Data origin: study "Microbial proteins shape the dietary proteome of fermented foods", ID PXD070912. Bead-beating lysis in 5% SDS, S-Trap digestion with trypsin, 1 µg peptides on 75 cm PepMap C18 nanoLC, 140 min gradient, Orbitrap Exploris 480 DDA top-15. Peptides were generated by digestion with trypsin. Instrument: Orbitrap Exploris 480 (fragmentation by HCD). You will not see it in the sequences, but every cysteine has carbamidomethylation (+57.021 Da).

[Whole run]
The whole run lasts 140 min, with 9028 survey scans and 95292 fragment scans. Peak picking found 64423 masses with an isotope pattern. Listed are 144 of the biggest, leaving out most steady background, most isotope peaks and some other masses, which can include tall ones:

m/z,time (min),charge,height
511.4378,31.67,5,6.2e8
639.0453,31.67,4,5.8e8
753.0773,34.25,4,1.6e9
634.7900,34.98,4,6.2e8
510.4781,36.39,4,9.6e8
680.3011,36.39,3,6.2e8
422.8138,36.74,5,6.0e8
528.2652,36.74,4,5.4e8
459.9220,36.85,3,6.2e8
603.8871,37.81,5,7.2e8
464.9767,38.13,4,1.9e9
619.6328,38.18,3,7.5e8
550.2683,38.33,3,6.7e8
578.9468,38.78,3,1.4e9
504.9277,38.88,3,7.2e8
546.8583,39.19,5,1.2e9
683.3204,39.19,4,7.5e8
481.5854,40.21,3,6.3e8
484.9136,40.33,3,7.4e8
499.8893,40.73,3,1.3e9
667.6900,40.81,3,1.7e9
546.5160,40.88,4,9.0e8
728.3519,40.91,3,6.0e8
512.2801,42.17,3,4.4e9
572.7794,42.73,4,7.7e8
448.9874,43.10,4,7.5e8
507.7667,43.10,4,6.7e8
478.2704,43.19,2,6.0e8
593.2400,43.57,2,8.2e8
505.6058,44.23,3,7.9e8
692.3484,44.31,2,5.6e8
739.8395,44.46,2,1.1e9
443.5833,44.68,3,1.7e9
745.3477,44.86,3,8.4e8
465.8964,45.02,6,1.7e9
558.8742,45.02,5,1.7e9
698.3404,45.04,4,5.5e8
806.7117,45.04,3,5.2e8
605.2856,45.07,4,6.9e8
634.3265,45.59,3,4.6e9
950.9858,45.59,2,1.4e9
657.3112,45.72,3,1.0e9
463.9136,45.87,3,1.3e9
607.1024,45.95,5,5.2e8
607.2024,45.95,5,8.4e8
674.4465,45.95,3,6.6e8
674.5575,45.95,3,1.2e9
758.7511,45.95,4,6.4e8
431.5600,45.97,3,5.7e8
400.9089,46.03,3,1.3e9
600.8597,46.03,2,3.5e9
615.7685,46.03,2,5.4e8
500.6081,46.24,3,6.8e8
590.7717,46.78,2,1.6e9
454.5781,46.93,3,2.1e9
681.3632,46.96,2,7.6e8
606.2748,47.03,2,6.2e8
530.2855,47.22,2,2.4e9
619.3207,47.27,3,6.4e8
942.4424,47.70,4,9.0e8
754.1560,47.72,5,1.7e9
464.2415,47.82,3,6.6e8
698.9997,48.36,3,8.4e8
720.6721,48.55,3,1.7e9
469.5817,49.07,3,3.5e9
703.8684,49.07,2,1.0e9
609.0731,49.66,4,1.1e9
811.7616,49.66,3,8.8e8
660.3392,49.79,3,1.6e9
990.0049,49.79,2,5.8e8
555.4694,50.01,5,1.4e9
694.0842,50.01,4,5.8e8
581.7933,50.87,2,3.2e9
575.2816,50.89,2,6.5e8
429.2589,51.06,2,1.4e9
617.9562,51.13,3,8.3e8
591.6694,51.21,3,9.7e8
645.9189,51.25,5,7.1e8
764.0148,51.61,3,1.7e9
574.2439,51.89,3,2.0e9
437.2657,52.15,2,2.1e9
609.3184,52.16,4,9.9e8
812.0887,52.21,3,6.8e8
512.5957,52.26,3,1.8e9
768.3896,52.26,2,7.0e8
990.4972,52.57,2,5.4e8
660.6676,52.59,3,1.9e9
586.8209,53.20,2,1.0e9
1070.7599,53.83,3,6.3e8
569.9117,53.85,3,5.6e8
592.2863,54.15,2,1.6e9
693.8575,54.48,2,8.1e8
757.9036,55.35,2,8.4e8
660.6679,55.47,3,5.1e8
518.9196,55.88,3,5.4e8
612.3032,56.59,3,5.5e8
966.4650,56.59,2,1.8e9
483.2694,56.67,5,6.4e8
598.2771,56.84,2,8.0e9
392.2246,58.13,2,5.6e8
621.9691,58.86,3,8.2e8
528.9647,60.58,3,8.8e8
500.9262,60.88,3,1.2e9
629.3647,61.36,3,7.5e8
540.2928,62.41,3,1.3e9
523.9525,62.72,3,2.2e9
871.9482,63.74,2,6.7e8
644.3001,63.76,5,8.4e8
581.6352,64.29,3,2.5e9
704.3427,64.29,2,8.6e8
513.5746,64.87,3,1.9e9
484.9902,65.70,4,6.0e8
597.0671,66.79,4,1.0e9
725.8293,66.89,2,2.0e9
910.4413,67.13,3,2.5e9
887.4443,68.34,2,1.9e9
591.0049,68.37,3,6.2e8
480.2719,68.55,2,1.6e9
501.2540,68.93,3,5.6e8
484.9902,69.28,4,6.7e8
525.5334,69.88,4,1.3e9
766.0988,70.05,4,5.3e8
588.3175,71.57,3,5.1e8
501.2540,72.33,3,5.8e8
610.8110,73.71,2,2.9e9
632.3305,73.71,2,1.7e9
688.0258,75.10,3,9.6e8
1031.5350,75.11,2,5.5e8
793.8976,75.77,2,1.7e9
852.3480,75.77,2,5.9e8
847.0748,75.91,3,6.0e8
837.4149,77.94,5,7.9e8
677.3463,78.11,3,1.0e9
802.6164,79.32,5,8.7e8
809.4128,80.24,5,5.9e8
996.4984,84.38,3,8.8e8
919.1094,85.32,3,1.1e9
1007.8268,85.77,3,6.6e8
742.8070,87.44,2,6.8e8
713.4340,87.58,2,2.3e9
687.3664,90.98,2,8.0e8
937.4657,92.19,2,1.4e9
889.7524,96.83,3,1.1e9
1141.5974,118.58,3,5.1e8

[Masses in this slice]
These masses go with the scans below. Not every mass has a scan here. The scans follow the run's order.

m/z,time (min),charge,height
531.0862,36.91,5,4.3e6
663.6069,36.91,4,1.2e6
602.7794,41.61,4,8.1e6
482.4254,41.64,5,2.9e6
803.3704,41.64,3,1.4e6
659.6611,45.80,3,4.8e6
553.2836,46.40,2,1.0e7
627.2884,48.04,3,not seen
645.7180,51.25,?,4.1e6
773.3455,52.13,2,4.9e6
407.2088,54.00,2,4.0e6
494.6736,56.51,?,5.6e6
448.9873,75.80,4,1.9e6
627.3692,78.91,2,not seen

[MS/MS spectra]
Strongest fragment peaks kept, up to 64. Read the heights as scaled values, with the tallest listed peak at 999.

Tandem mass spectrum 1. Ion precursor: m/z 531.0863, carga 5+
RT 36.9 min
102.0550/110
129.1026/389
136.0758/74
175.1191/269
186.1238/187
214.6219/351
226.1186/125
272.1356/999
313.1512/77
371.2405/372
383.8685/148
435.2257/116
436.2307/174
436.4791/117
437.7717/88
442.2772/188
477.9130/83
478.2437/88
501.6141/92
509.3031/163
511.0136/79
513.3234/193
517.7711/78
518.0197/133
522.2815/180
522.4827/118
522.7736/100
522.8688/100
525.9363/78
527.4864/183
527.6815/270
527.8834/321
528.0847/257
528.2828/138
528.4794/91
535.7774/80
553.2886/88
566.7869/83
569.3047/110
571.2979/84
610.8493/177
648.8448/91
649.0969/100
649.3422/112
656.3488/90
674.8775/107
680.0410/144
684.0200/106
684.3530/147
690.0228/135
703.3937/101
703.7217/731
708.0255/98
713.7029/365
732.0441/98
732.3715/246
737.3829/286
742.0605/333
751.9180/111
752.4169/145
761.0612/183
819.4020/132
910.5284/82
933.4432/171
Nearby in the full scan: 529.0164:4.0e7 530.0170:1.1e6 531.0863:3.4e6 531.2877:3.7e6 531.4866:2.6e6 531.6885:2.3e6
Peak identities: y1 +R 175.1191; y3 +PV 371.2405; y3++ 186.1238; y4 +A 442.2772; y13++ 610.8493; y14++ +Q 674.8775; y15++ +G 703.3937; y16++ +P 751.9180; y16+++ 501.6141; y21+++ 680.0410; y22+++ +A 703.7217; y23+++ +D 742.0605; b3++ +RRD 214.6219; b4++ +D 272.1356; b10+++ 383.8685; b12+++ +PG 435.2257; b13+++ +Q 477.9130; b19+++ 656.3488; b20+++ +T 690.0228; b21+++ +A 713.7029; b22+++ +A 737.3829; b23+++ +A 761.0612; b10-NH3++ 566.7869; precursor-H2O^5 527.4864; precursor-NH3^5 527.6815; int QP 226.1186; b13+++ iso1 478.2437; precursor-NH3^5 iso1 527.8834; precursor-NH3^5 iso2 528.0847; precursor-NH3^5 iso3 528.2828; y16++ iso1 752.4169
Rank 1: RRDDAPRPGQPGQGPRPAGTAAAPVR
How sure: 0.99
Close rivals: nothing close

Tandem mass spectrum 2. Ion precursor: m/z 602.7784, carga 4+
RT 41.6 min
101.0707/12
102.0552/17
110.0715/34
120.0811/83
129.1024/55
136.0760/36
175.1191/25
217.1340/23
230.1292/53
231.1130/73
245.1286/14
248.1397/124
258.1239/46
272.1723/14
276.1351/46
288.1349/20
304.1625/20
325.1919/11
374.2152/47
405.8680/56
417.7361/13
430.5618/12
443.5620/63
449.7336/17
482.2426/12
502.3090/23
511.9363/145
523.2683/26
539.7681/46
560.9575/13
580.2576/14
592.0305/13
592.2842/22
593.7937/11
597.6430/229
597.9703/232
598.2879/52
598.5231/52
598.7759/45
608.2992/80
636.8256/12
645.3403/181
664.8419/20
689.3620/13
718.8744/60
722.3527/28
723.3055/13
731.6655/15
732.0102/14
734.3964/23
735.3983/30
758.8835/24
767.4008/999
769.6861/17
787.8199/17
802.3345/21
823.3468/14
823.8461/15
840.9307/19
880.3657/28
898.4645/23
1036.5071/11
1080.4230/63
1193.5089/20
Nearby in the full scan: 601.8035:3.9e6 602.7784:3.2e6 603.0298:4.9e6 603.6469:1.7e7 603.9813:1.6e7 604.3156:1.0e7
Peak identities: y1 +R 175.1191; y3 +QA 374.2152; y4 +K 502.3090; y5++ +F 325.1919; y5+++ 217.1340; y7++ +AN 417.7361; y9++ +DE 539.7681; y10++ +H 608.2992; y10+++ 405.8680; y11++ +L 664.8419; y11+++ 443.5620; y12++ +D 722.3527; y15+++ +EGY 598.2879; y18+++ +ERD 731.6655; y19+++ +N 769.6861; b7 802.3345; b9 +YD 1080.4230; b10 +L 1193.5089; b12++ +HD 723.3055; b13++ +E 787.8199; b14++ +A 823.3468; b15++ +N 880.3657; precursor-NH3++++ 598.5231; imm(Q) 101.0707; imm(E) 102.0552; imm(H) 110.0715; imm(F) 120.0811; imm(Y) 136.0760; precursor-NH3++++ iso1 598.7759; b14++ iso1 823.8461
Rank 1: TNERDEGYDLHDEANFKQAR
How sure: 0.99
Close rivals: nothing close

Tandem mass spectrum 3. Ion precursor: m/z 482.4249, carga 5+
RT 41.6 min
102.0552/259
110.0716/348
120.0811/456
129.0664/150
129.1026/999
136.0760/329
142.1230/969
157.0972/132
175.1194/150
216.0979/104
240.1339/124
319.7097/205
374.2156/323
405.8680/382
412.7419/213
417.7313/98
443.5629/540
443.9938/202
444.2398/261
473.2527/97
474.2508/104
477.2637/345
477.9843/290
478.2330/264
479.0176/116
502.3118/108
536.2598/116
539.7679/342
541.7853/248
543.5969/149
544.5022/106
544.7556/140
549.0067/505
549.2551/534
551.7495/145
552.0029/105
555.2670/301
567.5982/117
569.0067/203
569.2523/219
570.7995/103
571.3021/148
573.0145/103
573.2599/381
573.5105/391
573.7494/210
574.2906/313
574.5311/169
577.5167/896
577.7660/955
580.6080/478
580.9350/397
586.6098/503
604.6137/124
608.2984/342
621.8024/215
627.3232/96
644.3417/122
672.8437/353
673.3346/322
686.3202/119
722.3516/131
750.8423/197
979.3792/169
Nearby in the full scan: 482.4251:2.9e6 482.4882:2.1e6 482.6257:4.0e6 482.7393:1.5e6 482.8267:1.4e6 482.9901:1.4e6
The same neutral mass as scan 2, at another charge and at about the same time. The peaks in common include that scan's y3, y4, y7++, y9++, y10++, y10+++, y11+++ and y12++.
Peak identities: y1 +R 175.1194; y3 +QA 374.2156; y4 +K 502.3118; y7++ +ANF 417.7313; y9++ +DE 539.7679; y10++ +H 608.2984; y10+++ 405.8680; y11+++ +L 443.5629; y12++ +D 722.3516; y13+++ +Y 536.2598; y14+++ +G 555.2670; b2 +TN 216.0979; y8-H2O++ 473.2527; precursor-NH3^5 479.0176; imm(E) 102.0552; imm(H) 110.0716; imm(F) 120.0811; imm(Y) 136.0760
Rank 1: TNERDEGYDLHDEANFKQAR
How sure: 0.99
Close rivals: nothing close

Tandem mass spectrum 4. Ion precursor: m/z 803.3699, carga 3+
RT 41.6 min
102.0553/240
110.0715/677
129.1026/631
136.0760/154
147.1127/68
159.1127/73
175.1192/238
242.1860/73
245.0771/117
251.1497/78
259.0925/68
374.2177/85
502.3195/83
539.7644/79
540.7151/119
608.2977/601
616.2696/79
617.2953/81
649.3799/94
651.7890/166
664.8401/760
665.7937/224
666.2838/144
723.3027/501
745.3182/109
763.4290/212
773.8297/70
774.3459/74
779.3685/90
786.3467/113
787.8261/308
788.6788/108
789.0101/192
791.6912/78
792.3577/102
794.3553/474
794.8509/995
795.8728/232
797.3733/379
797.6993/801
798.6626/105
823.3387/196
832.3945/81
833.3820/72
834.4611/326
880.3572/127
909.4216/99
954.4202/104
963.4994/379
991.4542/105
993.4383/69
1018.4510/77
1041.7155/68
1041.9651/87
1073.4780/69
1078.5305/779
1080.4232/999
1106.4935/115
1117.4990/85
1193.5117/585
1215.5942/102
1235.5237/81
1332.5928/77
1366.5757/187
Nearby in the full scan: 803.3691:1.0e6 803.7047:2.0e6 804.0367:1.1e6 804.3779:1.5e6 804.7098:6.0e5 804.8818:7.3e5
The same neutral mass as scan 3, at another charge and at about the same time. The peaks in common include that scan's y1, y3, y4, y9++ and y10++.
Peak identities: y1 +R 175.1192; y3 +QA 374.2177; y4 +K 502.3195; y5 +F 649.3799; y6 +N 763.4290; y7 +A 834.4611; y8 +E 963.4994; y9 +D 1078.5305; y9++ 539.7644; y10 +H 1215.5942; y10++ 608.2977; y11++ +L 664.8401; y14++ +GYD 832.3945; y16++ +DE 954.4202; b5 616.2696; b6 +E 745.3182; b9 +GYD 1080.4232; b9++ 540.7151; b10 +L 1193.5117; b11++ +H 665.7937; b12++ +D 723.3027; b13++ +E 787.8261; b14++ +A 823.3387; b15++ +N 880.3572; b19++ 1117.4990; b18-NH3++ 1073.4780; precursor-H2O+++ 797.3733; precursor-NH3+++ 797.6993; int DE 245.0771; int LH 251.1497; imm(E) 102.0553; imm(H) 110.0715; imm(Y) 136.0760
Rank 1: TNERDEGYDLHDEANFKQAR
How sure: 0.99
Close rivals: nothing close

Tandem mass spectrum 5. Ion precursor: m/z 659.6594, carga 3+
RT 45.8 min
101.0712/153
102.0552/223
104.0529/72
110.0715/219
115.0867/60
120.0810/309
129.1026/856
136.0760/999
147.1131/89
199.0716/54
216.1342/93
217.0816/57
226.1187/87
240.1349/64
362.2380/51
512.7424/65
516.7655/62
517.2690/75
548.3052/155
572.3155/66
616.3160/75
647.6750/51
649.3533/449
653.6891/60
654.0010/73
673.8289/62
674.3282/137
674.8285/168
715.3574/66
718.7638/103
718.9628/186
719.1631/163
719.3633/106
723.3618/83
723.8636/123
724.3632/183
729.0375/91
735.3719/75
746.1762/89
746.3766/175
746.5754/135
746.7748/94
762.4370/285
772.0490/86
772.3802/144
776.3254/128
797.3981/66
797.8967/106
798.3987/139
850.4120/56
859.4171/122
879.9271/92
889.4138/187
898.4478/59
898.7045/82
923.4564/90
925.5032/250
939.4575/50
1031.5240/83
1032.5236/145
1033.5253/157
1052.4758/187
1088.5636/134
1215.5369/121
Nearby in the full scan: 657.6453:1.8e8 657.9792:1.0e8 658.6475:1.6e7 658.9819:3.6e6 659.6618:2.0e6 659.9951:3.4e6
Peak identities: y1 +K 147.1131; y3 +SK 362.2380; y5 +GE 548.3052; y6 +T 649.3533; y7 +I 762.4370; y8 +Y 925.5032; y9 +Y 1088.5636; y15++ 859.4171; b7 776.3254; b8 +I 889.4138; b9 +Y 1052.4758; b10 +Y 1215.5369; y1-H2O 129.1026; y15-H2O++ 850.4120; imm(Q) 101.0712; imm(E) 102.0552; imm(M) 104.0529; imm(Y) 136.0760
Rank 1: MKEGQSDIYYITGESKK
How sure: 0.99
Close rivals: nothing close

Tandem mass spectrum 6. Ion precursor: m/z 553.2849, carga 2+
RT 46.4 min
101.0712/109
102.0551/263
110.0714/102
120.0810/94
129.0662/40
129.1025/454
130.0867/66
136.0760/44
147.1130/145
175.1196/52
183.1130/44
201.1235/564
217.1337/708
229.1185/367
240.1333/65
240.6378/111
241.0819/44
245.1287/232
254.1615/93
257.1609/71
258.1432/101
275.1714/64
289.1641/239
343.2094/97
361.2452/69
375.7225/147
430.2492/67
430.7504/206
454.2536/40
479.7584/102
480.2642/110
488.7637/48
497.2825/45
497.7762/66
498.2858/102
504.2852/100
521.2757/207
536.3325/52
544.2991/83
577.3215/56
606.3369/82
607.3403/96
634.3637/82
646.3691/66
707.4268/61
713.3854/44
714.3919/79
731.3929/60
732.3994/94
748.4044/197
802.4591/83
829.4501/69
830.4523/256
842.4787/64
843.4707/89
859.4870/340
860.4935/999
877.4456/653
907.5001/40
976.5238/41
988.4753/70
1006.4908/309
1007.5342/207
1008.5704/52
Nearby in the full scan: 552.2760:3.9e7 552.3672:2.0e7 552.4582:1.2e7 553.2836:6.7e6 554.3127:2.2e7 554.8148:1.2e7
Peak identities: y1 +K 147.1130; y3 +TL 361.2452; y4 +C 521.2757; y5 +I 634.3637; y6 +N 748.4044; y7 +E 877.4456; y8 +E 1006.4908; b2 +VE 229.1185; y1-H2O 129.1025; y1-NH3 130.0867; y8-H2O 988.4753; a2 201.1235; imm(E) 102.0551
Rank 1: VEENICTLK
How sure: 0.99
Close rivals: nothing close

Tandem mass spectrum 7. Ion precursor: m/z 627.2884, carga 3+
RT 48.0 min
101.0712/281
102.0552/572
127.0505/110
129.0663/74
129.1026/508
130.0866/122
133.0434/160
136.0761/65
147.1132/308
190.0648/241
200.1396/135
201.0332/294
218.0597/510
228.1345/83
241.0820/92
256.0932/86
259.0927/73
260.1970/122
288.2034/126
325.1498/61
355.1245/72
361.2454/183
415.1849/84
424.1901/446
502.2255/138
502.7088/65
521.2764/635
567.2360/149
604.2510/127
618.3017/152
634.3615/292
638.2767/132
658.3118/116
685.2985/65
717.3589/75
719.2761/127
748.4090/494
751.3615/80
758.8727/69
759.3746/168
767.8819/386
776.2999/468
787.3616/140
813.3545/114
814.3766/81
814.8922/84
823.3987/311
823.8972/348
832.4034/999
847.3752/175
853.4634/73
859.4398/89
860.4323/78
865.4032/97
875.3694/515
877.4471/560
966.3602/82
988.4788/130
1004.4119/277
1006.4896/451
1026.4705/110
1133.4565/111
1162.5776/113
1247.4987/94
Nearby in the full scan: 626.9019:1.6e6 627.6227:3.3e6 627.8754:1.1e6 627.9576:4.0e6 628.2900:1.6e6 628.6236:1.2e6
Relative to scan 6, this peptide measures about 774.29 Da heavier. Recurring here: that scan's y1, y3, y4, y5, y6, y7 and y8.
Peak identities: y1 +K 147.1132; y2 +L 260.1970; y3 +T 361.2454; y4 +C 521.2764; y5 +I 634.3615; y6 +N 748.4090; y7 +E 877.4471; y8 +E 1006.4896; y10 +GV 1162.5776; b2 +GC 218.0597; b5 +ETR 604.2510; y1-H2O 129.1026; y1-NH3 130.0866; y7-H2O 859.4398; y8-H2O 988.4788; y13-NH3++ 758.8727; y14-NH3++ 823.3987; a2 190.0648; int GVEE 415.1849; imm(E) 102.0552; imm(C(cam)) 133.0434; y14-NH3++ iso1 823.8972
Rank 1: GCETRNGVEENICTLK
How sure: 0.90
Close rivals: nothing close

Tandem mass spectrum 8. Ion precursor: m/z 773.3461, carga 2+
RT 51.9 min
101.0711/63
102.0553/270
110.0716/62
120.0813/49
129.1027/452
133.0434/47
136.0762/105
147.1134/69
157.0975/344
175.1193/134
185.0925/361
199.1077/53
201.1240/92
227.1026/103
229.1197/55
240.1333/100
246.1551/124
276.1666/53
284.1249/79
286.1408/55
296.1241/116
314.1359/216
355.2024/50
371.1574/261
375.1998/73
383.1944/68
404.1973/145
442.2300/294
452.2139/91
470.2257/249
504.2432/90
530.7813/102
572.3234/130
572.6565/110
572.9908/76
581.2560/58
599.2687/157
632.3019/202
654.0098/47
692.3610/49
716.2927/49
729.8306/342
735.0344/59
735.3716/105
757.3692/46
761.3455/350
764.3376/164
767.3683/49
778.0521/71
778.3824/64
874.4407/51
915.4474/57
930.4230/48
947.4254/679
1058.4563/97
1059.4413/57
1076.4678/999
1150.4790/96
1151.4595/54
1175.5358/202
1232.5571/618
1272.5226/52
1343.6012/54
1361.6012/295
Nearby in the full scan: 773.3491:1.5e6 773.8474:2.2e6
Peak identities: y1 +R 175.1193; y2 +A 246.1551; y3 +E 375.1998; y4 +E 504.2432; y5 +Q 632.3019; y6 +E 761.3455; y7 +W 947.4254; y8 +E 1076.4678; y9 +V 1175.5358; y10 +G 1232.5571; y11 +E 1361.6012; y12++ +P 729.8306; b2 +SP 185.0925; b3 +E 314.1359; b4 +G 371.1574; b5 +V 470.2257; b6 +E 599.2687; y8-H2O 1058.4563; y8-NH3 1059.4413; y11-H2O 1343.6012; b3-H2O 296.1241; b5-H2O 452.2139; b6-H2O 581.2560; a2 157.0975; a3 286.1408; a5 442.2300; precursor-H2O++ 764.3376; int PE-CO 199.1077; int VE-CO 201.1240; int PE 227.1026; int VE 229.1197; int PEG 284.1249; int PEGV 383.1944; imm(Q) 101.0711; imm(E) 102.0553
Rank 1: SPEGVEWEQEEAR
How sure: 0.99
Close rivals: nothing close

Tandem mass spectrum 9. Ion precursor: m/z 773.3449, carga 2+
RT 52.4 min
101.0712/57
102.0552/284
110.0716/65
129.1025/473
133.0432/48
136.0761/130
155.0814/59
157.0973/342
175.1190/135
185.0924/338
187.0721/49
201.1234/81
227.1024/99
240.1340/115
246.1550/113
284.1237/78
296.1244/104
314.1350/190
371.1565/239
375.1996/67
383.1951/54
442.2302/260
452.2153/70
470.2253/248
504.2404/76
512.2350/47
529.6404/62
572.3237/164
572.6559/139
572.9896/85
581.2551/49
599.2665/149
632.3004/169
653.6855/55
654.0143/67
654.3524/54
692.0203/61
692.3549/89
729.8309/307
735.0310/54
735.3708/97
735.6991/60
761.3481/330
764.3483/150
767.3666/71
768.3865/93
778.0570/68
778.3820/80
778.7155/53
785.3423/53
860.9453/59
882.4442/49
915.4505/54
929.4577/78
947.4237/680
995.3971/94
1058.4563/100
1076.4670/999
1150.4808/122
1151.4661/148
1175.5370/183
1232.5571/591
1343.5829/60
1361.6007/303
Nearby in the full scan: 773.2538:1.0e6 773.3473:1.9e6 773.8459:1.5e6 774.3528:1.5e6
Same precursor as scan 8 and at about the same time. Shared peaks include scan 8's y5, y6, y7, y8, y9, y10, y11 and y12++.
Peak identities: y1 +R 175.1190; y2 +A 246.1550; y3 +E 375.1996; y4 +E 504.2404; y5 +Q 632.3004; y6 +E 761.3481; y7 +W 947.4237; y8 +E 1076.4670; y9 +V 1175.5370; y10 +G 1232.5571; y11 +E 1361.6007; y12++ +P 729.8309; b2 +SP 185.0924; b3 +E 314.1350; b4 +G 371.1565; b5 +V 470.2253; b6 +E 599.2665; b7 +W 785.3423; y8-H2O 1058.4563; y11-H2O 1343.5829; b3-H2O 296.1244; b5-H2O 452.2153; b6-H2O 581.2551; a2 157.0973; a5 442.2302; int EG 187.0721; int PE 227.1024; int PEG 284.1237; int PEGV 383.1951; int PEGVE 512.2350; imm(Q) 101.0712; imm(E) 102.0552
Rank 1: SPEGVEWEQEEAR
How sure: 0.99
Close rivals: nothing close

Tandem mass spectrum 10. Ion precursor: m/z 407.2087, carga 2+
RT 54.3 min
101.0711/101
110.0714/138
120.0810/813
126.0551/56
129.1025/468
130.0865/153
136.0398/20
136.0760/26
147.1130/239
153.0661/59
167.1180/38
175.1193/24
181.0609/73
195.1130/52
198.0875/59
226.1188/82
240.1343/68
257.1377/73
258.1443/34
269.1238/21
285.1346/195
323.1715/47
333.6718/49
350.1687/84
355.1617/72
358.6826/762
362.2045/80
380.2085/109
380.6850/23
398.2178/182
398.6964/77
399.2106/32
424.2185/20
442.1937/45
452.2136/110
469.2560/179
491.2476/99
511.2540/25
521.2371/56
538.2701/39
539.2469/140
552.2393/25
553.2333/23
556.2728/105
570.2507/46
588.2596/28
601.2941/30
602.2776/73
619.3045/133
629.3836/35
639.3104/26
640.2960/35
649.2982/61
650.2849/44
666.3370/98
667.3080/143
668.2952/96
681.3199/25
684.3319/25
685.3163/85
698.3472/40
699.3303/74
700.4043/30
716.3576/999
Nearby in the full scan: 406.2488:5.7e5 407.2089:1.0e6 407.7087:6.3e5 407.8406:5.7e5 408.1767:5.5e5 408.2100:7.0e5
Peak identities: y1 +K 147.1130; y3 +SQ 362.2045; y4 +E 491.2476; y5 +Q 619.3045; y6 +P 716.3576; y6++ 358.6826; b2 +PP 195.1130; b3 +Q 323.1715; b4 +E 452.2136; b5 +S 539.2469; b6 +Q 667.3080; y1-H2O 129.1025; y1-NH3 130.0865; y2-NH3 258.1443; y5-H2O 601.2941; y5-NH3 602.2776; y6-H2O 698.3472; y6-NH3 699.3303; y6-NH3++ 350.1687; b5-H2O 521.2371; b6-H2O 649.2982; b6-NH3 650.2849; a2 167.1180; a4 424.2185; a5 511.2540; a6 639.3104; precursor-NH3++ 398.6964; int PQ 226.1188; int PQE 355.1617; int PQES 442.1937; int PQESQ 570.2507; imm(Q) 101.0711
Rank 1: PPQESQK
How sure: 0.99
Close rivals: nothing close

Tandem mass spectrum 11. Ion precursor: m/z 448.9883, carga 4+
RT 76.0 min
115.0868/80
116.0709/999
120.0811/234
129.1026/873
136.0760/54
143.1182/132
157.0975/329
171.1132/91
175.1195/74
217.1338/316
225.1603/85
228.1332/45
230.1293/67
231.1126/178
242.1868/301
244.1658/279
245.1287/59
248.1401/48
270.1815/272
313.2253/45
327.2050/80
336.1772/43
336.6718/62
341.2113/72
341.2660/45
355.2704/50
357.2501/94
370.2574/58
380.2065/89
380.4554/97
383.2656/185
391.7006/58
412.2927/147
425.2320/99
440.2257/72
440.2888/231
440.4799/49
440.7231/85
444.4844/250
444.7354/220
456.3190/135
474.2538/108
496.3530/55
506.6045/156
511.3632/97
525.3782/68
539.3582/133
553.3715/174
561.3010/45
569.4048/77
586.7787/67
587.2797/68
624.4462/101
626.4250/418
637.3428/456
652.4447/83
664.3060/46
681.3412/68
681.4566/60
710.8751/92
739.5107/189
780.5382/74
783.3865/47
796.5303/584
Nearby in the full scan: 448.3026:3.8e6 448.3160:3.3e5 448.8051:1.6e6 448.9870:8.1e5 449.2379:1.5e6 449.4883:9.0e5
Peak identities: y1 +R 175.1195; y4 +KEE 561.3010; y10++ 637.3428; y10+++ 425.2320; y11++ +F 710.8751; y11+++ 474.2538; y12+++ +P 506.6045; y12++++ 380.2065; y5-H2O++ 336.1772; y5-NH3++ 336.6718; a2 248.1401; precursor-H2O++++ 444.4844; precursor-NH3++++ 444.7354; imm(F) 120.0811; y12++++ iso1 380.4554
Rank 1: QFPFPRPPHQKEER
How sure: 0.90
Close rivals: nothing close

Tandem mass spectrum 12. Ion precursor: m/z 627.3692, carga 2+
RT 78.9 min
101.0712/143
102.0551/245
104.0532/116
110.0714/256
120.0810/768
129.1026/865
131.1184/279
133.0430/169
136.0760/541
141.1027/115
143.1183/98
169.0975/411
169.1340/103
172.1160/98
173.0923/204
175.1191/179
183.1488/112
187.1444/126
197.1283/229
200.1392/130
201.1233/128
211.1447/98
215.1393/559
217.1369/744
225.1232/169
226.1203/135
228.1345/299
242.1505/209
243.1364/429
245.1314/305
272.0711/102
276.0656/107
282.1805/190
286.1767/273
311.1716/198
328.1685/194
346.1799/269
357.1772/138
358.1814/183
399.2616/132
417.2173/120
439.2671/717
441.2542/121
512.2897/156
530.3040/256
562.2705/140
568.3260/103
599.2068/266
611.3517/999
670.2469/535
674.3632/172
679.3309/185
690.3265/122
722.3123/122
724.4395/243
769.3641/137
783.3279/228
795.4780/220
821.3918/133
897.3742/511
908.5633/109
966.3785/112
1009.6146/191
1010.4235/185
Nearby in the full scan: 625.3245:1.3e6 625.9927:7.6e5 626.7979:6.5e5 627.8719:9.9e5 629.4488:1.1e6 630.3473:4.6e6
Peak identities: y2 +PG 173.0923; y6 611.3517; y7 +I 724.4395; y8 +A 795.4780; y9 +L 908.5633; y10 +T 1009.6146; b2 +MI 245.1314; b3 +T 346.1799; b5 +LA 530.3040; b3-H2O 328.1685; b4-H2O 441.2542; b5-H2O 512.2897; a2 217.1369; int AIP 282.1805; int TLA 286.1767; int PVN 311.1716; int ITLA 399.2616; int PVNK 439.2671; imm(M) 104.0532
Rank 1: MITLAIPVNKPG
How sure: 0.99
Close rivals: nothing close

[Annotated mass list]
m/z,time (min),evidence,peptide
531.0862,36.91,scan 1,RRDDAPRPGQPGQGPRPAGTAAAPVR
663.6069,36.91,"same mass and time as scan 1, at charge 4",RRDDAPRPGQPGQGPRPAGTAAAPVR
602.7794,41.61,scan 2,TNERDEGYDLHDEANFKQAR
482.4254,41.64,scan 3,TNERDEGYDLHDEANFKQAR
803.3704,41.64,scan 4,TNERDEGYDLHDEANFKQAR
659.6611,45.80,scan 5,MKEGQSDIYYITGESKK
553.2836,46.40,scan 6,VEENICTLK
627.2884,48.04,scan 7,GCETRNGVEENICTLK
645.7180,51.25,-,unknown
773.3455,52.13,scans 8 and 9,SPEGVEWEQEEAR
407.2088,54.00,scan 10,PPQESQK
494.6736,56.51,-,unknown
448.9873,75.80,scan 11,QFPFPRPPHQKEER
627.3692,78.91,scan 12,MITLAIPVNKPG